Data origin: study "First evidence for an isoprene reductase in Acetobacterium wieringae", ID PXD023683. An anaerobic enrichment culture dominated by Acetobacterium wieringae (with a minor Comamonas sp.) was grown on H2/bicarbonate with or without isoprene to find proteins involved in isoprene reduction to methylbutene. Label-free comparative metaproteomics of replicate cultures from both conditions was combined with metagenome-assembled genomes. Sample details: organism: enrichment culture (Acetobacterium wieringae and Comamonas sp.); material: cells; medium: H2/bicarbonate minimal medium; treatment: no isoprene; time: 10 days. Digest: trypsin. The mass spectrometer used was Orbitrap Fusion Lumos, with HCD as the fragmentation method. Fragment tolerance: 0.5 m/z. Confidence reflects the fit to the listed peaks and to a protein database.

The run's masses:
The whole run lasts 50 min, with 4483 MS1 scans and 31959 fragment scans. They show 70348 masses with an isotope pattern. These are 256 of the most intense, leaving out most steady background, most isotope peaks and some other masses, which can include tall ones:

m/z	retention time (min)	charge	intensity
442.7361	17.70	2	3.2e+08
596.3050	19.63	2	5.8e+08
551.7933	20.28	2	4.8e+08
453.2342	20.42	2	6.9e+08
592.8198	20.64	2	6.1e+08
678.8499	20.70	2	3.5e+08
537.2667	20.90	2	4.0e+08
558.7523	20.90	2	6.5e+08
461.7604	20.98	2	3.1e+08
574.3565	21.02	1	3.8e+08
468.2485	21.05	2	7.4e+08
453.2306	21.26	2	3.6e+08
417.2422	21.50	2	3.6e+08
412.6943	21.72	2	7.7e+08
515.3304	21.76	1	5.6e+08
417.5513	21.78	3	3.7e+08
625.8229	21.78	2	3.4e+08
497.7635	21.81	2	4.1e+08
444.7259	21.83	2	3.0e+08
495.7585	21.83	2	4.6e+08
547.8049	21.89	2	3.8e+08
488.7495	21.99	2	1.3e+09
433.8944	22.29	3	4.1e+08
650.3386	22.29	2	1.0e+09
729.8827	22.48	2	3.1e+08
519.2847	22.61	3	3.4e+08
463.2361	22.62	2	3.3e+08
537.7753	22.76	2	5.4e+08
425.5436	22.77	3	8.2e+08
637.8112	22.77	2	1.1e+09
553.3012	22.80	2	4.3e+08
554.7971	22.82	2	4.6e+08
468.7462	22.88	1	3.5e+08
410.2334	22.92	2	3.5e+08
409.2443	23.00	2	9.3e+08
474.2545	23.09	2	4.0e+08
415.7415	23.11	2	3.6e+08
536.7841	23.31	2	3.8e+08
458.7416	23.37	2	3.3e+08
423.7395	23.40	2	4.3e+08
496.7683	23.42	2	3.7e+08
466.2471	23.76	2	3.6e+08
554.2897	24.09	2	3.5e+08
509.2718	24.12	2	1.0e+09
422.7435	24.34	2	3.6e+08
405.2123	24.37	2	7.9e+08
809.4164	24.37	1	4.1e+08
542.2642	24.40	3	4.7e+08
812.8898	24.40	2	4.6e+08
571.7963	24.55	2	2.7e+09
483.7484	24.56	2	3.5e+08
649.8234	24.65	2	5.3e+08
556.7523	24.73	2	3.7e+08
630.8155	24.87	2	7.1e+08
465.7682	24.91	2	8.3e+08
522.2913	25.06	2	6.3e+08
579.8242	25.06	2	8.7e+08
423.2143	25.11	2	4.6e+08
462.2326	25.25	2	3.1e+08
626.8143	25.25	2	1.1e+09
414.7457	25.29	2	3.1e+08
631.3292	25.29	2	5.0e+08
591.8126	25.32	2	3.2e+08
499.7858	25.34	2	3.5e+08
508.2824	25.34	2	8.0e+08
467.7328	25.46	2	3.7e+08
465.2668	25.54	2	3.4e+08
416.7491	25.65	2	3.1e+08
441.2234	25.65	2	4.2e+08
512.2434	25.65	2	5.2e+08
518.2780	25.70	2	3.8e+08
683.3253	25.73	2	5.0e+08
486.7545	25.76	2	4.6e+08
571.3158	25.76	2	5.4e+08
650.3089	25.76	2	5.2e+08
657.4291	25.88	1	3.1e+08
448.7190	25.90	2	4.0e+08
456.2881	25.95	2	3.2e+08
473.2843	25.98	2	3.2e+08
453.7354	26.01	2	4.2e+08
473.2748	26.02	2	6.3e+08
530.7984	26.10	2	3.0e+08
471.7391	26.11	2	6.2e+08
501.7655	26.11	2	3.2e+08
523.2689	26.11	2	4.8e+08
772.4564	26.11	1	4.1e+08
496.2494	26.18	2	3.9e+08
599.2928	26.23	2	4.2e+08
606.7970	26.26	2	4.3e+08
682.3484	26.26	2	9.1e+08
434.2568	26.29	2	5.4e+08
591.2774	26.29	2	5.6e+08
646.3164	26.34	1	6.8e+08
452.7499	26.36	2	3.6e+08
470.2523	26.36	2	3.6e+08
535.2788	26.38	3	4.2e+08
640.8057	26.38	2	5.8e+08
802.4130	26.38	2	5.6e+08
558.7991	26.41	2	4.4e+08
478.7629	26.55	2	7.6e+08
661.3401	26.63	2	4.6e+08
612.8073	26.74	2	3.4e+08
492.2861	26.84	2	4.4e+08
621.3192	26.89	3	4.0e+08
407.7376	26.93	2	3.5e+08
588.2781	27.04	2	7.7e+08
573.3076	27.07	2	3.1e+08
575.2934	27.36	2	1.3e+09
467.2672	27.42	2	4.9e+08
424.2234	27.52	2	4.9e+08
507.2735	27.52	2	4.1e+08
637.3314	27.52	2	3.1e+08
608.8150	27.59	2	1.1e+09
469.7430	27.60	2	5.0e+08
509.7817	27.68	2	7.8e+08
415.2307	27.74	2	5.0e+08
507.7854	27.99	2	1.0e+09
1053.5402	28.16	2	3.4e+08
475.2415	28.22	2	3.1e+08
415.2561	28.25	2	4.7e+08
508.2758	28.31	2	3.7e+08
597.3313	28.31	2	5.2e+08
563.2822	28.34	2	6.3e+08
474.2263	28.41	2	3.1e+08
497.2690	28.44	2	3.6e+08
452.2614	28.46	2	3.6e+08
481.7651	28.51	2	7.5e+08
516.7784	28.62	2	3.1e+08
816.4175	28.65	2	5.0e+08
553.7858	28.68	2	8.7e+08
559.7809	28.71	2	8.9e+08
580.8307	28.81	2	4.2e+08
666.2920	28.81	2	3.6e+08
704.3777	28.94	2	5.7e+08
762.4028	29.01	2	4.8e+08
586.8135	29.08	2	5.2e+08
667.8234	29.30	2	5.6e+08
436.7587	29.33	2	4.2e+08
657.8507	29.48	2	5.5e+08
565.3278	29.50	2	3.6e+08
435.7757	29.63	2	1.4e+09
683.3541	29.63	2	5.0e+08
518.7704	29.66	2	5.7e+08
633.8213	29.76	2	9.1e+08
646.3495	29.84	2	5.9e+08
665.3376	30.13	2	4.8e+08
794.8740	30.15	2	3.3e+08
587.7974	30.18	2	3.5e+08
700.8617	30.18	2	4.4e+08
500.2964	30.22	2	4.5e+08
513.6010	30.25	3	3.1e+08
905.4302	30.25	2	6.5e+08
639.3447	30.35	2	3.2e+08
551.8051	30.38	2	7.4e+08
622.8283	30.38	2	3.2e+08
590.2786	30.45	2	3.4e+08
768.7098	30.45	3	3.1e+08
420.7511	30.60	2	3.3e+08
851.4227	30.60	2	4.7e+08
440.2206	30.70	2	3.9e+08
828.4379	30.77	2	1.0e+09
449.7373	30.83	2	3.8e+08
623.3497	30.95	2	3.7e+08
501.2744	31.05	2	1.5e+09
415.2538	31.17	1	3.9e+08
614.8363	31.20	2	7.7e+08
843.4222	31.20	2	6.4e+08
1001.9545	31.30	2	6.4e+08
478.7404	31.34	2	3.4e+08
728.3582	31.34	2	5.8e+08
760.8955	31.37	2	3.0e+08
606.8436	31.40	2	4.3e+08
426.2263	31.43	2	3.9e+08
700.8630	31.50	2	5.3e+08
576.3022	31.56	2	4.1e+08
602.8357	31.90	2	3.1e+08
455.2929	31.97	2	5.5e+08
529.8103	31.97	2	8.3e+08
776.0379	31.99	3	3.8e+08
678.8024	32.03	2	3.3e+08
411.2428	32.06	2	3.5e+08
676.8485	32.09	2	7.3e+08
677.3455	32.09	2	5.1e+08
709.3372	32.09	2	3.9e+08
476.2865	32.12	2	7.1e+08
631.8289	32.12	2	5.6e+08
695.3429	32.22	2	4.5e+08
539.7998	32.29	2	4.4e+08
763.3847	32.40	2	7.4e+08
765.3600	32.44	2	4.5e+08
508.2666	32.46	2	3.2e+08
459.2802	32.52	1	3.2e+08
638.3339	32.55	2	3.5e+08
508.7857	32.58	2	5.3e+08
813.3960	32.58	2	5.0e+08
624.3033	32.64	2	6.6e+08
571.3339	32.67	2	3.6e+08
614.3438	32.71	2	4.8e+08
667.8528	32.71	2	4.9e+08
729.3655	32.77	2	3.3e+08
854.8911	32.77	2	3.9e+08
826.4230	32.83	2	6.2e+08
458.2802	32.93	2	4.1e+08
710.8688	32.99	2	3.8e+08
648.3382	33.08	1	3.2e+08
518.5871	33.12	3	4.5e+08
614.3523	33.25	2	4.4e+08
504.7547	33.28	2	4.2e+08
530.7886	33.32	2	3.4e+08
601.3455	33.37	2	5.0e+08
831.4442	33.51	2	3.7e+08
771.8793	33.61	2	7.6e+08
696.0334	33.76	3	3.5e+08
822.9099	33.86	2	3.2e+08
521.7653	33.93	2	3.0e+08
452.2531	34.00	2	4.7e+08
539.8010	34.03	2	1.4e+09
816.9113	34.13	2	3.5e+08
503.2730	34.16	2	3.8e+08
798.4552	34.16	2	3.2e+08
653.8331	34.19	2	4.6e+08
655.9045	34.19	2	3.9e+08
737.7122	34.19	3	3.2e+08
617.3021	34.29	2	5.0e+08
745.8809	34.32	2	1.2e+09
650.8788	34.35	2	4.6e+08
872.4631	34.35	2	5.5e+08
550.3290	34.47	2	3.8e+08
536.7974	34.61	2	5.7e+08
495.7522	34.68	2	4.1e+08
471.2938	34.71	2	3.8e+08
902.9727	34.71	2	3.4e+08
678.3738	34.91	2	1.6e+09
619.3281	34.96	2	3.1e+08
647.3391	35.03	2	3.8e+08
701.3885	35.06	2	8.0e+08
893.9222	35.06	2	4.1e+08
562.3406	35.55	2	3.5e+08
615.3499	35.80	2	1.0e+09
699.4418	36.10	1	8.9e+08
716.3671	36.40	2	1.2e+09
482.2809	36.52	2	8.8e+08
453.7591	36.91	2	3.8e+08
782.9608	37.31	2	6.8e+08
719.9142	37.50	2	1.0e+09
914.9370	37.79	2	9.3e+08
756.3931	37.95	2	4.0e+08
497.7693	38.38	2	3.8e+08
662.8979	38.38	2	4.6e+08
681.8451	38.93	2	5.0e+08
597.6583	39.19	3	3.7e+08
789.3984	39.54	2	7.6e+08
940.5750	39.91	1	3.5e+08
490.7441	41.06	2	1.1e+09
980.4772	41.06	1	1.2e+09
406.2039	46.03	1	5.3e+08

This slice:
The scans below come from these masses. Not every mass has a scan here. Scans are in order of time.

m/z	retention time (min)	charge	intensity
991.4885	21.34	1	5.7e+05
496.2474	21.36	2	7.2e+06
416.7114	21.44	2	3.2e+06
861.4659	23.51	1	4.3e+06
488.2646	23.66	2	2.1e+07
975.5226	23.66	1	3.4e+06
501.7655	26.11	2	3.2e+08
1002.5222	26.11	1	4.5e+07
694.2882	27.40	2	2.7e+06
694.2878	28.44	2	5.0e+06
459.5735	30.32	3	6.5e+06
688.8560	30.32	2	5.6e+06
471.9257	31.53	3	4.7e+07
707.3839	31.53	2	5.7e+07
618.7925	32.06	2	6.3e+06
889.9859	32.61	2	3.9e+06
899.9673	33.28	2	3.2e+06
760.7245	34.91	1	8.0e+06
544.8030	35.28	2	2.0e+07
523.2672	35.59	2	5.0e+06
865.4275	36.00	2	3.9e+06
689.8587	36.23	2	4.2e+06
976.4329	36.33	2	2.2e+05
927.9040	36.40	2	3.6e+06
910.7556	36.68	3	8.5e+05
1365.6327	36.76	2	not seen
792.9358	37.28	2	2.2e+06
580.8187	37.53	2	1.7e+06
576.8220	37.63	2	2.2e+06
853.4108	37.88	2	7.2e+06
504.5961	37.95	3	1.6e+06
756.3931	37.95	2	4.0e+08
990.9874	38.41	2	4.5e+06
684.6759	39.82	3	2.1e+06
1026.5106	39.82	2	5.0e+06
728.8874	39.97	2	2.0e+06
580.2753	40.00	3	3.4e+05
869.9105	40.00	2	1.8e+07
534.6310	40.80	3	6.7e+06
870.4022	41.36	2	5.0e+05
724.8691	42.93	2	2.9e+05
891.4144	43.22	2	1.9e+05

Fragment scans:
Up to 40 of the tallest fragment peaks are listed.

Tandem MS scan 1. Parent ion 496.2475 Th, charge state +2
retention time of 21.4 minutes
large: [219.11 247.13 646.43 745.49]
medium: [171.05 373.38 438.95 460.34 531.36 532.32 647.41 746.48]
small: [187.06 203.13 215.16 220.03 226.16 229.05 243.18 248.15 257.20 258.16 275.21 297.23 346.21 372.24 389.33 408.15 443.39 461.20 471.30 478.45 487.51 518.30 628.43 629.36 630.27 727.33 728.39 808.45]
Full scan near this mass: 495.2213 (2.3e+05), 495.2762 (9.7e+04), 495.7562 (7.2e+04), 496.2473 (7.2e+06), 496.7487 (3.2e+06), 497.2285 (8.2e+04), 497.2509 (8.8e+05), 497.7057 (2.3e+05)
Explained peaks: [(275.21, "y2"), (389.33, "y3"), (460.34, "y4"), (531.36, "y5"), (646.43, "y6"), (745.49, "y7"), (373.38, "y7²⁺"), (438.95, "y8²⁺"), (247.13, "b2"), (346.21, "b3"), (461.20, "b4"), (258.16, "y2-NH3"), (372.24, "y3-NH3"), (628.43, "y6-H2O"), (629.36, "y6-NH3"), (728.39, "y7-NH3"), (229.05, "b2-H2O"), (219.11, "a2"), (630.27, "y6-NH3+i"), (647.41, "y6+i"), (746.48, "y7+i")]
Ranking:
* DMVDAANKK, near certain, 99%

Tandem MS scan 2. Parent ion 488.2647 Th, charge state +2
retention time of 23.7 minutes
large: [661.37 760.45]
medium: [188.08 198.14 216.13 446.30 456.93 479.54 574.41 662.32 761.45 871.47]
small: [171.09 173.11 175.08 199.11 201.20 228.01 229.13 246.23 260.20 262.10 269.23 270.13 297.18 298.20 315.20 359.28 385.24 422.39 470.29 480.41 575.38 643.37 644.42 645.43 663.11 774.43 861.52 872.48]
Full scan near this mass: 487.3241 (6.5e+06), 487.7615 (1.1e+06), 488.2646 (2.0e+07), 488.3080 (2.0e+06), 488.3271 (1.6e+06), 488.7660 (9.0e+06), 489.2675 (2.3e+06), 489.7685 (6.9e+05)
Explained peaks: [(175.08, "y1"), (246.23, "y2"), (359.28, "y3"), (446.30, "y4"), (574.41, "y5"), (661.37, "y6"), (760.45, "y7"), (861.52, "y8"), (216.13, "b2"), (315.20, "b3"), (229.13, "y2-NH3"), (643.37, "y6-H2O"), (644.42, "y6-NH3"), (198.14, "b2-H2O"), (297.18, "b3-H2O"), (385.24, "b4-NH3"), (188.08, "a2"), (479.54, "precursor-H2O²⁺"), (575.38, "y5+i"), (662.32, "y6+i"), (761.45, "y7+i")]
Ranking:
* NTVSQSIAR, near certain, 99%

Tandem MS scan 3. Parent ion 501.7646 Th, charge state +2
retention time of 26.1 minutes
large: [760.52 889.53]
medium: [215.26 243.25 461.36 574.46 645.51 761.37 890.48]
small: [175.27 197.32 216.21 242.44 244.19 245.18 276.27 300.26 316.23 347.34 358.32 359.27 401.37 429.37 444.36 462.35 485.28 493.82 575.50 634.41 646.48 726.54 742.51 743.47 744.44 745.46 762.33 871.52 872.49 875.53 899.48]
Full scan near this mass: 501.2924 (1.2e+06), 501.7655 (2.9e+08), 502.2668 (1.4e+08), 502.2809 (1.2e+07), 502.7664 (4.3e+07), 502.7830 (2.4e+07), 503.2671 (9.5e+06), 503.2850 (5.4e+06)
Explained peaks: [(175.27, "y1"), (276.27, "y2"), (347.34, "y3"), (461.36, "y4"), (574.46, "y5"), (645.51, "y6"), (760.52, "y7"), (889.53, "y8"), (243.25, "b2"), (358.32, "b3"), (429.37, "b4"), (444.36, "y4-NH3"), (742.51, "y7-H2O"), (743.47, "y7-NH3"), (871.52, "y8-H2O"), (215.26, "a2"), (359.27, "b3+i"), (462.35, "y4+i"), (575.50, "y5+i"), (646.48, "y6+i"), (761.37, "y7+i"), (890.48, "y8+i")]
Ranking:
* IEDALNATR, near certain, 99%

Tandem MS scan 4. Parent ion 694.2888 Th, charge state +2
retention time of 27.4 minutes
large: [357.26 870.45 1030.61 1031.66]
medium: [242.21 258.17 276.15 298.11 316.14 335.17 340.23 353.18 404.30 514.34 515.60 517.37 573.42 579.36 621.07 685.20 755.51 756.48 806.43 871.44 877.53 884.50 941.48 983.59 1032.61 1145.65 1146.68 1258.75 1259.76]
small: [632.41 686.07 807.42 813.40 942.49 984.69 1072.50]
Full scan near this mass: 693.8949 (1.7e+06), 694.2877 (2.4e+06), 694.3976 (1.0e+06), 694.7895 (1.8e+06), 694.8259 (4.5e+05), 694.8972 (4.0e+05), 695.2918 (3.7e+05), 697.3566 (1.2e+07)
Explained peaks: [(813.40, "y7"), (870.45, "y8"), (941.48, "y9"), (1072.50, "y10"), (1258.75, "y12"), (316.14, "b3"), (632.41, "b7"), (276.15, "y2-H2O"), (298.11, "b3-H2O"), (685.20, "precursor-H2O²⁺"), (871.44, "y8+i"), (942.49, "y9+i"), (1259.76, "y12+i")]
Ranking:
* EGEMAGGPMYAM[Oxidation]K, toss-up, 50%
* EGEMAGGPM[Oxidation]YAMK, toss-up, 45%

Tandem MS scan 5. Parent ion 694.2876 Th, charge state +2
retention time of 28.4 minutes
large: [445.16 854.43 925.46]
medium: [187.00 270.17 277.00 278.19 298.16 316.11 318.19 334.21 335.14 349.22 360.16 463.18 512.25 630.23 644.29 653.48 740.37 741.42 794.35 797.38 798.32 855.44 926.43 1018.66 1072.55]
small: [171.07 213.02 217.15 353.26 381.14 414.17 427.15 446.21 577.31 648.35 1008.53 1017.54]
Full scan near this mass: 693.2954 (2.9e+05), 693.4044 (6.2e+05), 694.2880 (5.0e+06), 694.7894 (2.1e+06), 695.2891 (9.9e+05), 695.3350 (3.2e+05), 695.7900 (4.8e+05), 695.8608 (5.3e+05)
Explained peaks: [(278.19, "y2"), (349.22, "y3"), (512.25, "y4"), (740.37, "y6"), (797.38, "y7"), (854.43, "y8"), (925.46, "y9"), (1072.55, "y10"), (187.00, "b2"), (316.11, "b3"), (463.18, "b4"), (648.35, "b7"), (298.16, "b3-H2O"), (445.16, "b4-H2O"), (630.23, "b7-H2O"), (446.21, "b4-H2O+i"), (741.42, "y6+i"), (798.32, "y7+i"), (855.44, "y8+i"), (926.43, "y9+i")]
Ranking:
* EGEM[Oxidation]AGGPMYAMK, near certain, 99%

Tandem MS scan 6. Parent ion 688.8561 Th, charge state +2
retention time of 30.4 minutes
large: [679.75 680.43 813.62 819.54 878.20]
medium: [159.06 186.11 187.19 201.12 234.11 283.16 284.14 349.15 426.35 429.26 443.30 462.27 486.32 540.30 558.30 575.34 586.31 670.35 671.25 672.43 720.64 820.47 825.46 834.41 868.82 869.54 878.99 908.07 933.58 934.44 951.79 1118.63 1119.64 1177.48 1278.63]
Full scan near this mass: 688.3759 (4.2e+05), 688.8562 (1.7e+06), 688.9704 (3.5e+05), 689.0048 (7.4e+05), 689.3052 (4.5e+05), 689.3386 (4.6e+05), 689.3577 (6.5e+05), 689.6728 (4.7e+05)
Explained peaks: [(234.11, "y2"), (349.15, "y3"), (462.27, "y4"), (575.34, "y5"), (819.54, "y7"), (933.58, "y8"), (1118.63, "y10"), (558.30, "b5"), (426.35, "b4-H2O"), (540.30, "b5-H2O"), (679.75, "precursor-H2O²⁺"), (820.47, "y7+i"), (934.44, "y8+i"), (1119.64, "y10+i")]
Ranking:
* EEGKNPFILDSK, near certain, 99%

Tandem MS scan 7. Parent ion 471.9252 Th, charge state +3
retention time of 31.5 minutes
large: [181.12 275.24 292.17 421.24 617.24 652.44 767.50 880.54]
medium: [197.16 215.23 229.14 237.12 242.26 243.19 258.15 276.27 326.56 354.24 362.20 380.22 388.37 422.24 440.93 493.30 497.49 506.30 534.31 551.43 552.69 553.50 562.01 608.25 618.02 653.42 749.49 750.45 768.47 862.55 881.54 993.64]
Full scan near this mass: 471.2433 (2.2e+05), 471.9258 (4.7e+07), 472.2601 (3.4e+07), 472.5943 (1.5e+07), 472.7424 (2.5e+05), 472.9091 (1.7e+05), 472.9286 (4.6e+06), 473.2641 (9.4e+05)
Explained peaks: [(275.24, "y2"), (388.37, "y3"), (551.43, "y4"), (652.44, "y5"), (767.50, "y6"), (880.54, "y7"), (440.93, "y7²⁺"), (993.64, "y8"), (497.49, "y8²⁺"), (562.01, "y9²⁺"), (292.17, "b2"), (421.24, "b3"), (534.31, "b4"), (258.15, "y2-NH3"), (749.49, "y6-H2O"), (862.55, "y7-H2O"), (506.30, "a4"), (422.24, "b3+i"), (653.42, "y5+i"), (750.45, "y6-H2O+i"), (768.47, "y6+i"), (881.54, "y7+i")]
Ranking:
* YQEILDTYIKK, near certain, 99%

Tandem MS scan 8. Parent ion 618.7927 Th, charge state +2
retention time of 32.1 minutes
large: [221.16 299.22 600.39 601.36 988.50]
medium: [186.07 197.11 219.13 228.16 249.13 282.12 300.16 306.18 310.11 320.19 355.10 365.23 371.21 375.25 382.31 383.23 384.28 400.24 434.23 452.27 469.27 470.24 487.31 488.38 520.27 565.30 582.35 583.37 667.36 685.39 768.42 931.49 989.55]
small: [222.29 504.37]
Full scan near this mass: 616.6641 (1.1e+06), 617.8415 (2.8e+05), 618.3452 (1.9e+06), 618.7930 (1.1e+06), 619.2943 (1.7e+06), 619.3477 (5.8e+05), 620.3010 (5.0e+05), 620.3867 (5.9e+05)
Explained peaks: [(375.25, "y3"), (504.37, "y4"), (667.36, "y5"), (768.42, "y6"), (931.49, "y7"), (988.50, "y8"), (249.13, "b2"), (306.18, "b3"), (469.27, "b4"), (487.31, "y4-NH3"), (221.16, "a2"), (989.55, "y8+i")]
Ranking:
* TFGYTYEDLK, near certain, 99%

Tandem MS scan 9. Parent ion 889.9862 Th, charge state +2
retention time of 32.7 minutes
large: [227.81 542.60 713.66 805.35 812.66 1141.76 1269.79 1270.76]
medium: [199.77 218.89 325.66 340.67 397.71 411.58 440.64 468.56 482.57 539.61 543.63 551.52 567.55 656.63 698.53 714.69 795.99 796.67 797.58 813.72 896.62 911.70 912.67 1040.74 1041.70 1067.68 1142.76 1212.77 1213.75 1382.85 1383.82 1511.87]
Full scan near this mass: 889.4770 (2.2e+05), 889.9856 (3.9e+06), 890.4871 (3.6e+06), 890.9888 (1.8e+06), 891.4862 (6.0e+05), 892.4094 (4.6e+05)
Explained peaks: [(542.60, "y5"), (656.63, "y6"), (713.66, "y7"), (812.66, "y8"), (911.70, "y9"), (1040.74, "y10"), (1141.76, "y11"), (1212.77, "y12"), (1269.79, "y13"), (1382.85, "y14"), (1511.87, "y15"), (805.35, "y16²⁺"), (567.55, "b6"), (482.57, "a5"), (539.61, "a6"), (543.63, "y5+i"), (714.69, "y7+i"), (813.72, "y8+i"), (912.67, "y9+i"), (1041.70, "y10+i"), (1142.76, "y11+i"), (1213.75, "y12+i"), (1270.76, "y13+i"), (1383.82, "y14+i")]
Ranking:
* VAPELGATEVVGNPNIAK, near certain, 99%

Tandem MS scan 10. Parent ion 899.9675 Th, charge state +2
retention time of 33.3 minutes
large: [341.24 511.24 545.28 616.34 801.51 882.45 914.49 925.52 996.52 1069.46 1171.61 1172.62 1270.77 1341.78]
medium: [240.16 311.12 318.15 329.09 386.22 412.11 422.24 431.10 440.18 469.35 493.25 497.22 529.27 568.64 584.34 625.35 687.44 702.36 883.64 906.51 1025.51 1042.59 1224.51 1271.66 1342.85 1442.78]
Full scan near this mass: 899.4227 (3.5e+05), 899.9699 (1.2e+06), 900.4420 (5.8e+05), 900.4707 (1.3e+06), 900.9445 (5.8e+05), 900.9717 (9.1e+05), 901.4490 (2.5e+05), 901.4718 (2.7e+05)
Explained peaks: [(318.15, "y3"), (431.10, "y4"), (545.28, "y6"), (616.34, "y7"), (687.44, "y8"), (801.51, "y9"), (914.49, "y10"), (1042.59, "y11"), (1171.61, "y12"), (1270.77, "y13"), (1341.78, "y14"), (1442.78, "y15"), (529.27, "b6"), (440.18, "b5-H2O"), (511.24, "b6-H2O"), (1172.62, "y12+i"), (1271.66, "y13+i"), (1342.85, "y14+i")]
Ranking:
* EGVATAVEQINAAGGINGK, near certain, 99%

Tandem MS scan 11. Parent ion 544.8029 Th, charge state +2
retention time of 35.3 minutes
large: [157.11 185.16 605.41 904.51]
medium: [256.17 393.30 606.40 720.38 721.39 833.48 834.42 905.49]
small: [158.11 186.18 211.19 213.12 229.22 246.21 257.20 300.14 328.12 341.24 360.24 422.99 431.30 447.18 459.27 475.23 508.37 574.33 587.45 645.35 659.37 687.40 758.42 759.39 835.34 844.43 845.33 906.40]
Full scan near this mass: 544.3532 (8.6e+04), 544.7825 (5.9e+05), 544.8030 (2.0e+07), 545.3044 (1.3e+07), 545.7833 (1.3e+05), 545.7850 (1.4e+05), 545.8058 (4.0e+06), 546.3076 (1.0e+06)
Explained peaks: [(246.21, "y2"), (393.30, "y3"), (508.37, "y4"), (605.41, "y5"), (720.38, "y6"), (833.48, "y7"), (904.51, "y8"), (185.16, "b2"), (256.17, "b3"), (229.22, "y2-NH3"), (587.45, "y5-H2O"), (157.11, "a2"), (341.24, "a4"), (606.40, "y5+i"), (721.39, "y6+i"), (834.42, "y7+i"), (905.49, "y8+i")]
Ranking:
* ALAIDPDFVK, near certain, 99%

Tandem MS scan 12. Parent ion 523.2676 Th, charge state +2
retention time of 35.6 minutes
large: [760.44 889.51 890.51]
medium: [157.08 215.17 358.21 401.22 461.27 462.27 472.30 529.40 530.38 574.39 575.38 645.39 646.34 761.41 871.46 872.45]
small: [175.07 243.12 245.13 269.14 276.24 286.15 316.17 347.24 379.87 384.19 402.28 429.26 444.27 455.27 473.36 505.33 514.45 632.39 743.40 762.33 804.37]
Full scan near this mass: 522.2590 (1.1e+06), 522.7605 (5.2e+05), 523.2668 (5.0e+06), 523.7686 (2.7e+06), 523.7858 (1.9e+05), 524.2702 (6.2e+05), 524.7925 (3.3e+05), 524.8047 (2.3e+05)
Compared with scan 3, this peptide measures about 43.01 Da heavier. The peaks in common include scan 3's y1, y2, y3, y4, y5, y6, y7 and y8. Shifted by that mass: that scan's b2 to 286.15, b3 to 401.22, b4 to 472.30.
Explained peaks: [(175.07, "y1"), (276.24, "y2"), (347.24, "y3"), (461.27, "y4"), (574.39, "y5"), (645.39, "y6"), (760.44, "y7"), (889.51, "y8"), (157.08, "b1"), (286.15, "b2"), (401.22, "b3"), (472.30, "b4"), (871.46, "b8"), (743.40, "y7-NH3"), (269.14, "b2-NH3"), (384.19, "b3-NH3"), (514.45, "precursor-H2O²⁺"), (402.28, "b3+i"), (462.27, "y4+i"), (473.36, "b4+i"), (575.38, "y5+i"), (646.34, "y6+i"), (761.41, "y7+i"), (890.51, "y8+i")]
Ranking:
* [Carbamyl]-IEDALNATR, likely, 80%

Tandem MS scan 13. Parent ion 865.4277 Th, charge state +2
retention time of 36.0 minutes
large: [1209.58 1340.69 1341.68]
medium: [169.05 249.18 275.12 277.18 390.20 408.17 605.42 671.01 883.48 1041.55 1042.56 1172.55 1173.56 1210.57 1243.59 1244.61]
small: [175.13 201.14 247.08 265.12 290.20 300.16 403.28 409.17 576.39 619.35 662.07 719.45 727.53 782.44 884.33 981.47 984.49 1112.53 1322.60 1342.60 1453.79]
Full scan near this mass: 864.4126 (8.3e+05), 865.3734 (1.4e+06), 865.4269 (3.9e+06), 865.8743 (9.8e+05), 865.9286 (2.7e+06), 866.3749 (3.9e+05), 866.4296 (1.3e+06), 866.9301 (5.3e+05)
Explained peaks: [(175.13, "y1"), (290.20, "y2"), (619.35, "y5"), (782.44, "y6"), (883.48, "y7"), (984.49, "y8"), (1041.55, "y9"), (1172.55, "y10"), (1243.59, "y11"), (1340.69, "y12"), (671.01, "y12²⁺"), (1453.79, "y13"), (727.53, "y13²⁺"), (277.18, "b2"), (390.20, "b3"), (1322.60, "y12-H2O"), (662.07, "y12-H2O²⁺"), (249.18, "a2"), (884.33, "y7+i"), (1042.56, "y9+i"), (1173.56, "y10+i"), (1244.61, "y11+i"), (1341.68, "y12+i")]
Ranking:
* IYIPAMGTTYTVEDR, near certain, 99%

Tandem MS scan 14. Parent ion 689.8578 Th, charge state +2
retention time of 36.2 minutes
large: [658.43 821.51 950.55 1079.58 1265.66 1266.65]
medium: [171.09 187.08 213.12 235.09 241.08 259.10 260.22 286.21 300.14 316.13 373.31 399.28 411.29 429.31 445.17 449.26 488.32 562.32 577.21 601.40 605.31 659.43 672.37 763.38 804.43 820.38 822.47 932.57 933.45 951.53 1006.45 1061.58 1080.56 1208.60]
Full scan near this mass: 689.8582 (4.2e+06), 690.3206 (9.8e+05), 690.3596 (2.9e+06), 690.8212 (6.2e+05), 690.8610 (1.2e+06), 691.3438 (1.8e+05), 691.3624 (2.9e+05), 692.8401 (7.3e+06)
Explained peaks: [(260.22, "y2"), (373.31, "y3"), (488.32, "y4"), (601.40, "y5"), (658.43, "y6"), (821.51, "y7"), (950.55, "y8"), (1079.58, "y9"), (1208.60, "y10"), (1265.66, "y11"), (171.09, "b2"), (300.14, "b3"), (429.31, "b4"), (1006.45, "b9"), (804.43, "y7-NH3"), (932.57, "y8-H2O"), (1061.58, "y9-H2O"), (411.29, "b4-H2O or y7²⁺"), (659.43, "y6+i"), (822.47, "y7+i"), (951.53, "y8+i"), (1080.56, "y9+i"), (1266.65, "y11+i")]
Ranking:
* LGEEEYGIDILK, near certain, 99%

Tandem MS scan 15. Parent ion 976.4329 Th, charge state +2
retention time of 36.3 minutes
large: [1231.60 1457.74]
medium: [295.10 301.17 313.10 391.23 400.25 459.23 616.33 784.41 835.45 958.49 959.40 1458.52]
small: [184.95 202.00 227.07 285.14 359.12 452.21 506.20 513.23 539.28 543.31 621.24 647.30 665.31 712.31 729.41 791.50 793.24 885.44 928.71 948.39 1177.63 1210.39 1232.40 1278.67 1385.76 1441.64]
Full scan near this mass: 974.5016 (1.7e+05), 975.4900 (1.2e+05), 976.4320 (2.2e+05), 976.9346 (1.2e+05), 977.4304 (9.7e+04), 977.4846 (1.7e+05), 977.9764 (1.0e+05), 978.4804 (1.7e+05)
Explained peaks: -
Ranking: unassigned

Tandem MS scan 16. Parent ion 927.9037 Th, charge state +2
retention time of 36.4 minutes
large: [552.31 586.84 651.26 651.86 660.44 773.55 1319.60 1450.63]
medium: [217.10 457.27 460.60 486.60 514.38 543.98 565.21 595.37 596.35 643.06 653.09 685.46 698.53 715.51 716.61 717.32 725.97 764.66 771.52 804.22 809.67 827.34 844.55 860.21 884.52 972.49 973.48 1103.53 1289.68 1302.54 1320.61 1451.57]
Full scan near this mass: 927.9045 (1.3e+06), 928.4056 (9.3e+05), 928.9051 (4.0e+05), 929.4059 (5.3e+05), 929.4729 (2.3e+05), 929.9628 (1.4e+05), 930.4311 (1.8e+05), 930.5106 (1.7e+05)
Explained peaks: [(457.27, "b4"), (715.51, "b7"), (972.49, "b9"), (1103.53, "b10"), (552.31, "b10²⁺"), (1319.60, "b12"), (660.44, "b12²⁺"), (1450.63, "b13"), (725.97, "b13²⁺"), (827.34, "b8-NH3"), (1302.54, "b12-NH3"), (844.55, "b8 or b16-H2O²⁺"), (973.48, "b9+i"), (1320.61, "b12+i"), (1451.57, "b13+i")]
Ranking:
* KEAQSGNEQMSEMLAAM, near certain, 99%

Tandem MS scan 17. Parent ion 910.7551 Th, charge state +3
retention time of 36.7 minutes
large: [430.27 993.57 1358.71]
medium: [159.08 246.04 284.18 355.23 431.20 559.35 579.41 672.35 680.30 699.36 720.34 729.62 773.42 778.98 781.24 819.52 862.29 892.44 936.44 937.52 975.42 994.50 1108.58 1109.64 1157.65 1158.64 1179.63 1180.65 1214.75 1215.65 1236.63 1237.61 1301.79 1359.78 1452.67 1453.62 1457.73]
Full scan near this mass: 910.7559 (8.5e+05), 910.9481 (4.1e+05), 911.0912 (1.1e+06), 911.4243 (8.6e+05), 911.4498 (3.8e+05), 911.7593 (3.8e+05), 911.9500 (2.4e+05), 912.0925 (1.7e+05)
Explained peaks: [(430.27, "y4"), (559.35, "y5"), (672.35, "y6"), (773.42, "y7"), (936.44, "y8"), (993.57, "y9"), (1108.58, "y10"), (1236.63, "y12"), (1452.67, "y14"), (355.23, "b4-H2O"), (699.36, "b7-H2O"), (975.42, "b9-H2O or y9-H2O"), (159.08, "immonium W"), (431.20, "y4+i"), (994.50, "y9+i"), (1109.64, "y10+i"), (1237.61, "y12+i"), (1453.62, "y14+i")]
Ranking:
* AVDSEQSYIWVSEGADGYTIEPGTR, very likely, 90%

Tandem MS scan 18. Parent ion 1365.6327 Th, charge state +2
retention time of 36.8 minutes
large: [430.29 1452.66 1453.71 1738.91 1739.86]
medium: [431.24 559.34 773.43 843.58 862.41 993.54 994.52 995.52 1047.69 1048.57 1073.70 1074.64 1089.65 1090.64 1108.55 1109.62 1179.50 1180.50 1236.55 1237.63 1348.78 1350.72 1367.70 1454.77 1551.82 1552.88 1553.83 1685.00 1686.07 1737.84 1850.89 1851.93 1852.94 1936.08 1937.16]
Same neutral mass as scan 17, at another charge and at about the same time. Shared peaks include that scan's y4, y5, y7, y10, y12 and y14.
Explained peaks: [(430.29, "y4"), (559.34, "y5"), (773.43, "y7"), (1108.55, "y10"), (1236.55, "y12"), (1452.66, "y14"), (1551.82, "y15"), (1737.84, "y16"), (1850.89, "y17"), (862.41, "b8-H2O"), (993.54, "y9 or b9"), (1179.50, "b10 or y11"), (1348.78, "b12-NH3 or y13-NH3"), (431.24, "y4+i"), (1109.62, "y10+i")]
Ranking:
* AVDSEQSYIWVSEGADGYTIEPGTR, very likely, 90%

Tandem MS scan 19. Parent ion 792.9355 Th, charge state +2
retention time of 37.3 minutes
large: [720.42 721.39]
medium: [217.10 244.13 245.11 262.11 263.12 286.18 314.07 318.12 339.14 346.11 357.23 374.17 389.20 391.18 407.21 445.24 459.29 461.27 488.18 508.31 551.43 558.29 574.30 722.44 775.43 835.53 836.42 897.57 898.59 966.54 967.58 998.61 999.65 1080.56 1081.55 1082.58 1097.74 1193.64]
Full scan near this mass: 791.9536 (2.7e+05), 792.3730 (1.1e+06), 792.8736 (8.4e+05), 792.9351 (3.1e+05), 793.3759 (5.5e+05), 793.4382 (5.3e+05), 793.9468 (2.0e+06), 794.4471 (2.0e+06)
Explained peaks: [(445.24, "y4"), (558.29, "y5"), (897.57, "y8"), (998.61, "y9"), (1097.74, "y10"), (286.18, "b3"), (488.18, "b5"), (389.20, "a4"), (898.59, "y8+i"), (999.65, "y9+i")]
Ranking:
* VADMAVTPELIQGIK, very likely, 85%

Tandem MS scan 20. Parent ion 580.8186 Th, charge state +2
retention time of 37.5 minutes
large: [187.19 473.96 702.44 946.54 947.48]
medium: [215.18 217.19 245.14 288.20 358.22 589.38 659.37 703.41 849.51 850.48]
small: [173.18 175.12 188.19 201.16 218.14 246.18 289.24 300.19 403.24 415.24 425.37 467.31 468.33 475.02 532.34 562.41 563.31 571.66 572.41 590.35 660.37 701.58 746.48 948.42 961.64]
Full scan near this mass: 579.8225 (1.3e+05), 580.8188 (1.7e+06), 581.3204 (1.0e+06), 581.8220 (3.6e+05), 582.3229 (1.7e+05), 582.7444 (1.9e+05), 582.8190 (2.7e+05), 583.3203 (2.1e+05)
Explained peaks: [(175.12, "y1"), (288.20, "y2"), (403.24, "y3"), (532.34, "y4"), (589.38, "y5"), (702.44, "y6"), (849.51, "y7"), (425.37, "y7²⁺"), (946.54, "y8"), (473.96, "y8²⁺"), (215.18, "b2"), (187.19, "a2"), (590.35, "y5+i"), (703.41, "y6+i"), (850.48, "y7+i"), (947.48, "y8+i")]
Ranking:
* TIPFLGEDIR, near certain, 99%

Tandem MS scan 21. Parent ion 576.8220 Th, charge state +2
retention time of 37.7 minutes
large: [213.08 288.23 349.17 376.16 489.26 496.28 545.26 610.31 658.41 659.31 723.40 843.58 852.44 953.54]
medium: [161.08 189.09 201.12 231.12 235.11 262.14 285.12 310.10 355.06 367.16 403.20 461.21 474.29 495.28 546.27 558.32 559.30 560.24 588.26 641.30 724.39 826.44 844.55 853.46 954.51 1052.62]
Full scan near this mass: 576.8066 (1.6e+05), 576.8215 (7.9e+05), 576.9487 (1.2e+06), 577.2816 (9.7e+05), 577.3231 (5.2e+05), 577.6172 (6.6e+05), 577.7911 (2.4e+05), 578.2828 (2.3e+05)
Explained peaks: [(288.23, "y2"), (403.20, "y3"), (474.29, "y4"), (545.26, "y5"), (658.41, "y6"), (843.58, "y8"), (310.10, "b3"), (367.16, "b4"), (495.28, "b5"), (826.44, "y8-NH3"), (349.17, "b4-H2O"), (546.27, "y5+i"), (844.55, "y8+i")]
Ranking:
* [Gln->pyro-Glu]-QVVGQLAADIR, near certain, 99%

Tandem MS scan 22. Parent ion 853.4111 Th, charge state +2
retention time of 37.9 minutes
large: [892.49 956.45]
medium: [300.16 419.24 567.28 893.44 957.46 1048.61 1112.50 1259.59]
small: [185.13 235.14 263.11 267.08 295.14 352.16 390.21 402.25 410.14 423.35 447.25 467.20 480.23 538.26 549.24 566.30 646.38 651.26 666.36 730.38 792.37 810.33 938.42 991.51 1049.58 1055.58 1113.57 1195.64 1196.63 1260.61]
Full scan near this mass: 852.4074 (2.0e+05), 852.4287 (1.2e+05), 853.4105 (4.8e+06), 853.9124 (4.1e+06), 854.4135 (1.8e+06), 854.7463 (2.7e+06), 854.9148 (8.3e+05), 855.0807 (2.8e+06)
Explained peaks: [(480.23, "y4"), (567.28, "y5"), (730.38, "y6"), (956.45, "y8"), (1055.58, "y9"), (1112.50, "y10"), (1259.59, "y11"), (185.13, "b2"), (300.16, "b3"), (447.25, "b4"), (651.26, "b6"), (549.24, "y5-H2O"), (938.42, "y8-H2O"), (419.24, "a4"), (566.30, "a5"), (957.46, "y8+i"), (1113.57, "y10+i"), (1260.61, "y11+i")]
Ranking:
* LADFFGVPEYSM[Oxidation]SVK, near certain, 99%

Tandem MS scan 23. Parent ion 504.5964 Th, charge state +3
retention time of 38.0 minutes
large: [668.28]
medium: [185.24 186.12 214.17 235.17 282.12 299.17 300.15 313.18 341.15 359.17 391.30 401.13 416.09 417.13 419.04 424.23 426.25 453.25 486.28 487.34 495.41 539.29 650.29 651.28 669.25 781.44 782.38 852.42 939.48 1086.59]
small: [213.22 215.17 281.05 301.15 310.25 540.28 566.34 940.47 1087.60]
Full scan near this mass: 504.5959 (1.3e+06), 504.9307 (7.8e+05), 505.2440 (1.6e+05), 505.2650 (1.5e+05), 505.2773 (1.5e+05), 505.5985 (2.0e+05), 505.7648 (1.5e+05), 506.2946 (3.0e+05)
Explained peaks: [(310.25, "y2"), (424.23, "y3"), (539.29, "y4"), (668.28, "y5"), (781.44, "y6"), (391.30, "y6²⁺"), (852.42, "y7"), (939.48, "y8"), (1086.59, "y9"), (214.17, "b2"), (313.18, "b3"), (426.25, "b4"), (487.34, "b9²⁺"), (186.12, "a2"), (650.29, "y5-H2O or y11²⁺"), (540.28, "y4+i"), (669.25, "y5+i"), (782.38, "y6+i"), (940.47, "y8+i"), (1087.60, "y9+i")]
Ranking:
* NVVLFSAIEDNYK, near certain, 99%

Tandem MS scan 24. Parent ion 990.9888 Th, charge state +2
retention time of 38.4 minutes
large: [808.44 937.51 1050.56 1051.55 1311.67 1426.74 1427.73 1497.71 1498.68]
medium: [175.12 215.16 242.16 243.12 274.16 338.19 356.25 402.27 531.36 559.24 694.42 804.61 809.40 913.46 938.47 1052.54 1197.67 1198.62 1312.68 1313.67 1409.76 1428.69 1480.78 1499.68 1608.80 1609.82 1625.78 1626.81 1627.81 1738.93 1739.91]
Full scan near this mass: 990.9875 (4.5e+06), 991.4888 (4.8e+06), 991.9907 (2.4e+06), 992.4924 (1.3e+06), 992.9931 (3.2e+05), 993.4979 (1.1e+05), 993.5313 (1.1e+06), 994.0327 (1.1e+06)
Explained peaks: [(175.12, "y1"), (274.16, "y2"), (402.27, "y4"), (531.36, "y5"), (694.42, "y6"), (808.44, "y7"), (937.51, "y8"), (1050.56, "y9"), (1197.67, "y10"), (1311.67, "y11"), (1426.74, "y12"), (1497.71, "y13"), (1625.78, "y14"), (1738.93, "y15"), (243.12, "b2"), (356.25, "b3"), (1409.76, "y12-NH3"), (1480.78, "y13-NH3"), (804.61, "y14-H2O²⁺"), (338.19, "b3-H2O"), (913.46, "b8-H2O"), (215.16, "a2"), (1608.80, "y14-NH3 or a14"), (809.40, "y7+i"), (938.47, "y8+i"), (1051.55, "y9+i"), (1198.62, "y10+i"), (1312.68, "y11+i"), (1427.73, "y12+i"), (1498.68, "y13+i"), (1626.81, "y14+i"), (1739.91, "y15+i")]
Ranking:
* EILQADNFLENYEGAVR, near certain, 99%

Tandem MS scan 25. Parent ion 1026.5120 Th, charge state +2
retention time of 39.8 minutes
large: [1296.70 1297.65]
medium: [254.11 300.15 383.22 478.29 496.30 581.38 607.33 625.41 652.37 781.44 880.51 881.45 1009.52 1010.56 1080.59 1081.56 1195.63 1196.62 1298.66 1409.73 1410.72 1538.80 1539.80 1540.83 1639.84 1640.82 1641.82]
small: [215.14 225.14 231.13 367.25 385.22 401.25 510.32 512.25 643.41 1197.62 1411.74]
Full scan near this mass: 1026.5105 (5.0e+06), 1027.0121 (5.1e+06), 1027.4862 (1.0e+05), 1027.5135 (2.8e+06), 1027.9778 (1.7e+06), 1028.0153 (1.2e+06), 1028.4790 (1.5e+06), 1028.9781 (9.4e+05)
Explained peaks: [(510.32, "y4"), (581.38, "y5"), (652.37, "y6"), (781.44, "y7"), (880.51, "y8"), (1009.52, "y9"), (1080.59, "y10"), (1195.63, "y11"), (1296.70, "y12"), (1409.73, "y13"), (1538.80, "y14"), (1639.84, "y15"), (300.15, "b3"), (643.41, "b6"), (225.14, "b2-H2O"), (496.30, "b5-H2O"), (625.41, "b6-H2O"), (215.14, "a2"), (385.22, "a4"), (881.45, "y8+i"), (1010.56, "y9+i"), (1081.56, "y10+i"), (1196.62, "y11+i"), (1297.65, "y12+i"), (1410.72, "y13+i"), (1539.80, "y14+i"), (1640.82, "y15+i")]
Ranking:
* ELGLTEITDAEVEAATYAR, near certain, 99%

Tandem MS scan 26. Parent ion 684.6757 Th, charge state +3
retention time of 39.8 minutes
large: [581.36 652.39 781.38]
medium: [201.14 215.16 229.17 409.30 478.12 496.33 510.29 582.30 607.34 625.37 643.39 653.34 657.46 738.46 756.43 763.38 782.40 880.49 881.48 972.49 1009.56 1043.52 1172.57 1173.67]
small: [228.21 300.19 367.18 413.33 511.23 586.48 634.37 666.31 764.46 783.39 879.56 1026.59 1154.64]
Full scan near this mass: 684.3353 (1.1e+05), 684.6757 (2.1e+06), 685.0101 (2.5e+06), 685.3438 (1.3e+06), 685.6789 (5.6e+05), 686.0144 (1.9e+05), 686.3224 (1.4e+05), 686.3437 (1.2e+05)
The same neutral mass as scan 25, at another charge and at about the same time. The peaks in common include scan 25's b3, b6, y4, y5, y6, y7, y8 and y9.
Explained peaks: [(409.30, "y3"), (510.29, "y4"), (581.36, "y5"), (652.39, "y6"), (781.38, "y7"), (880.49, "y8"), (1009.56, "y9"), (300.19, "b3"), (413.33, "b4"), (643.39, "b6"), (756.43, "b7"), (972.49, "b9"), (1043.52, "b10"), (1172.57, "b11"), (228.21, "y2-H2O"), (229.17, "y2-NH3"), (634.37, "y6-H2O"), (625.37, "b6-H2O"), (738.46, "b7-H2O"), (215.16, "a2"), (496.33, "b5-H2O or y9-H2O²⁺"), (511.23, "y4+i"), (582.30, "y5+i"), (653.34, "y6+i"), (782.40, "y7+i"), (881.48, "y8+i"), (1173.67, "b11+i")]
Ranking:
* ELGLTEITDAEVEAATYAR, near certain, 99%

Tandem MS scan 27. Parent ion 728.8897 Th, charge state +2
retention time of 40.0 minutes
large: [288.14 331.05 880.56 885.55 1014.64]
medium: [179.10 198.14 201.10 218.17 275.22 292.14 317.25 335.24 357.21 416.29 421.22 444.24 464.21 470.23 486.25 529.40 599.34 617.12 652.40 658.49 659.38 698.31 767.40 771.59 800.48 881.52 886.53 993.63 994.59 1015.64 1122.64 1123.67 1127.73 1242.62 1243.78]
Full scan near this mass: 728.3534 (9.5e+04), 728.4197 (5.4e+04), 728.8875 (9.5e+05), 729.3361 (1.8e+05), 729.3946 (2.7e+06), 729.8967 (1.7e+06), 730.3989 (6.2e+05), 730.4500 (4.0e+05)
Relative to scan 7, this peptide measures about 43.01 Da heavier. The peaks in common include that scan's y2, y5, y6, y7 and y8. Shifted by that mass: that scan's b2 to 335.24, b3 to 464.21.
Explained peaks: [(275.22, "y2"), (652.40, "y5"), (767.40, "y6"), (880.56, "y7"), (993.63, "y8"), (1122.64, "y9"), (335.24, "b2"), (464.21, "b3"), (617.12, "y10-H2O²⁺"), (317.25, "b2-H2O"), (179.10, "a1"), (881.52, "y7+i"), (994.59, "y8+i"), (1123.67, "y9+i")]
Ranking:
* [Carbamyl]-YQEILDTYIKK, likely, 80%

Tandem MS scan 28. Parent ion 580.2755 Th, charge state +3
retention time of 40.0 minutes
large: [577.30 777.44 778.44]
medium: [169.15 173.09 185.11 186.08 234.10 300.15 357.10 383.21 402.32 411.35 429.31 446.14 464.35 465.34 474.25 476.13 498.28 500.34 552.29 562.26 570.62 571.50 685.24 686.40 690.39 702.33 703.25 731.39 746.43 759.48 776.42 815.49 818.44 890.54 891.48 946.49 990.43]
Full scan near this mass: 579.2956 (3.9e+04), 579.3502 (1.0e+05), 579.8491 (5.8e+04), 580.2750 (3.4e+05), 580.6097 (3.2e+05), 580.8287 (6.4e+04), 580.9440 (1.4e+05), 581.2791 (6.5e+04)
Explained peaks: [(234.10, "y2"), (464.35, "y4"), (577.30, "y5"), (690.39, "y6"), (777.44, "y7"), (890.54, "y8"), (702.33, "b7"), (759.48, "y7-H2O"), (185.11, "b2-H2O"), (685.24, "b7-NH3"), (778.44, "y7+i")]
Ranking:
* SDENANAFISLLDDSK, near certain, 99%

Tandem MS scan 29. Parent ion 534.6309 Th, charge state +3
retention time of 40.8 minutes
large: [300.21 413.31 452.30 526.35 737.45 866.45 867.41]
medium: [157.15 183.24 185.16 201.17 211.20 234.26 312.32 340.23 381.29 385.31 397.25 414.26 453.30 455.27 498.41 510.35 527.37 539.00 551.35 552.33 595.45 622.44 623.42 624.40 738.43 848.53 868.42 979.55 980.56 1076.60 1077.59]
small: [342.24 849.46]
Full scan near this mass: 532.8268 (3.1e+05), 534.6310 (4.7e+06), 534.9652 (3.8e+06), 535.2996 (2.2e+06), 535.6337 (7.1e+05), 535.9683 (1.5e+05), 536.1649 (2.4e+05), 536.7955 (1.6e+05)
Explained peaks: [(234.26, "y2"), (381.29, "y3"), (452.30, "y4"), (551.35, "y5"), (622.44, "y6"), (737.45, "y7"), (866.45, "y8"), (979.55, "y9"), (1076.60, "y10"), (539.00, "y10²⁺"), (185.16, "b2"), (300.21, "b3"), (413.31, "b4"), (623.42, "b6"), (157.15, "a2"), (385.31, "a4"), (498.41, "a5"), (526.35, "b5 or b10²⁺"), (595.45, "y11²⁺ or a6"), (414.26, "b4+i"), (453.30, "y4+i"), (552.33, "y5+i"), (624.40, "b6+i"), (738.43, "y7+i"), (867.41, "y8+i"), (1077.59, "y10+i")]
Ranking:
* LADIIPIEDAVAFSK, near certain, 99%

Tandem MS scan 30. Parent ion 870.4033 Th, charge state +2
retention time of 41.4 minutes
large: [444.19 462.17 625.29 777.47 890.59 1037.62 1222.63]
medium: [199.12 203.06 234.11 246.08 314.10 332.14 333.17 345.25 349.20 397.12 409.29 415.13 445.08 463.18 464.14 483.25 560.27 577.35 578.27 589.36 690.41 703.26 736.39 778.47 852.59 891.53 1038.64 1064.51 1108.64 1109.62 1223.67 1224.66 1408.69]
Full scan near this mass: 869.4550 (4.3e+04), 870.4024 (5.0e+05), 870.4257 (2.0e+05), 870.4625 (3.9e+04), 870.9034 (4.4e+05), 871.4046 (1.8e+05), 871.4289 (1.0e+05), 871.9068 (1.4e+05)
Against scan 28, the neutral mass is about 0.99 Da heavier. Recurring here: that scan's y2, y4, y5, y6, y7 and y8.
Explained peaks: [(234.11, "y2"), (349.20, "y3"), (464.14, "y4"), (577.35, "y5"), (690.41, "y6"), (777.47, "y7"), (890.59, "y8"), (1037.62, "y9"), (1108.64, "y10"), (1222.63, "y11"), (1408.69, "y13"), (203.06, "b2"), (332.14, "b3"), (703.26, "b7"), (560.27, "y5-NH3"), (314.10, "b3-H2O"), (578.27, "y5+i"), (778.47, "y7+i"), (891.53, "y8+i"), (1038.64, "y9+i"), (1109.62, "y10+i"), (1223.67, "y11+i")]
Ranking:
* SDEN[Deamidated]ANAFISLLDDSK, toss-up, 55%
* SDENAN[Deamidated]AFISLLDDSK, toss-up, 40%

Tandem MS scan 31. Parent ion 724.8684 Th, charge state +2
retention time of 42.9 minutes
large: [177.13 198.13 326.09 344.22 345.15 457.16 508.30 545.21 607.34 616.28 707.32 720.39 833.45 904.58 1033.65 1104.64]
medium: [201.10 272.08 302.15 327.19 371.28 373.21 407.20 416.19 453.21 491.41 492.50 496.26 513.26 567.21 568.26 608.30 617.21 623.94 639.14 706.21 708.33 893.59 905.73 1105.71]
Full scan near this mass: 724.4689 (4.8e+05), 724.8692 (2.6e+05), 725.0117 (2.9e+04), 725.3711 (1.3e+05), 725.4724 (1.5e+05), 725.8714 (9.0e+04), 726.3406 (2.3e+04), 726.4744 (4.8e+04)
Explained peaks: [(407.20, "y3"), (508.30, "y4"), (607.34, "y5"), (720.39, "y6"), (833.45, "y7"), (904.58, "y8"), (1033.65, "y9"), (1104.64, "y10"), (345.15, "b3"), (416.19, "b4"), (545.21, "b5"), (616.28, "b6"), (198.13, "b2-H2O"), (608.30, "y5+i"), (617.21, "b6+i"), (905.73, "y8+i"), (1105.71, "y10+i")]
Ranking:
* [Carbamyl]-TAEAEALLVTMEK, very likely, 90%

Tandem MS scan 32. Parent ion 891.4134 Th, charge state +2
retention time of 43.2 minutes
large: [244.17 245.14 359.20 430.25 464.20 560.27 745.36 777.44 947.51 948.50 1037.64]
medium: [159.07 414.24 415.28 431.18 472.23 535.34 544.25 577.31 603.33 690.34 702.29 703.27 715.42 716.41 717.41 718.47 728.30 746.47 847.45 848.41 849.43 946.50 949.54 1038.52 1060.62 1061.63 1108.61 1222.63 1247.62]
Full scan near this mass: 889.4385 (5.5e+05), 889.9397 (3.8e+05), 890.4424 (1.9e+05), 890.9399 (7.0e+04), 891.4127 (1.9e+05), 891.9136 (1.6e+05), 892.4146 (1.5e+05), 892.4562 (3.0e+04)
Explained peaks: -
Ranking: unidentified

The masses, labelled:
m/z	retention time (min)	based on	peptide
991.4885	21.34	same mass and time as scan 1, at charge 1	DMVDAANKK
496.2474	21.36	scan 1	DMVDAANKK
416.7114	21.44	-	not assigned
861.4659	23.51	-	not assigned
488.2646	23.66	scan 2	NTVSQSIAR
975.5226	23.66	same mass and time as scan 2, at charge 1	NTVSQSIAR
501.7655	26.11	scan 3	IEDALNATR
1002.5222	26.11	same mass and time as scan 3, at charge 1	IEDALNATR
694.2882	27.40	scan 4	EGEMAGGPMYAM[Oxidation]K (site uncertain)
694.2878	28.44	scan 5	EGEM[Oxidation]AGGPMYAMK
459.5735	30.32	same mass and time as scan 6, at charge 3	EEGKNPFILDSK
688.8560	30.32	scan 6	EEGKNPFILDSK
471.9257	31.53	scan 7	YQEILDTYIKK
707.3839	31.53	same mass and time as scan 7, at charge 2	YQEILDTYIKK
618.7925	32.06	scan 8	TFGYTYEDLK
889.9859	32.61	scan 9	VAPELGATEVVGNPNIAK
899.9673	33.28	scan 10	EGVATAVEQINAAGGINGK
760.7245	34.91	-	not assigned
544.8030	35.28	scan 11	ALAIDPDFVK
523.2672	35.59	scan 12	[Carbamyl]-IEDALNATR (uncertain)
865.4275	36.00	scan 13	IYIPAMGTTYTVEDR
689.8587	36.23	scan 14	LGEEEYGIDILK
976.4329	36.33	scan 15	not assigned
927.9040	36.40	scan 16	KEAQSGNEQMSEMLAAM
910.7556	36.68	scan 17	AVDSEQSYIWVSEGADGYTIEPGTR
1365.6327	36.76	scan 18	AVDSEQSYIWVSEGADGYTIEPGTR
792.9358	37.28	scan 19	VADMAVTPELIQGIK
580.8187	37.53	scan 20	TIPFLGEDIR
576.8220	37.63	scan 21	[Gln->pyro-Glu]-QVVGQLAADIR
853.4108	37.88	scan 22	LADFFGVPEYSM[Oxidation]SVK
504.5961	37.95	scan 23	NVVLFSAIEDNYK
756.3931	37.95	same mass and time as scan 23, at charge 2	NVVLFSAIEDNYK
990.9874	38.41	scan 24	EILQADNFLENYEGAVR
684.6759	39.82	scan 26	ELGLTEITDAEVEAATYAR
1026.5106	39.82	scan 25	ELGLTEITDAEVEAATYAR
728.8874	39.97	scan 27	[Carbamyl]-YQEILDTYIKK (uncertain)
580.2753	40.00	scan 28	SDENANAFISLLDDSK
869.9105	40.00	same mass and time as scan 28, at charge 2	SDENANAFISLLDDSK
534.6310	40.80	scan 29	LADIIPIEDAVAFSK
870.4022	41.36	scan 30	SDEN[Deamidated]ANAFISLLDDSK (site uncertain)
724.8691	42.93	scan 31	[Carbamyl]-TAEAEALLVTMEK
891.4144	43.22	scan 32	not assigned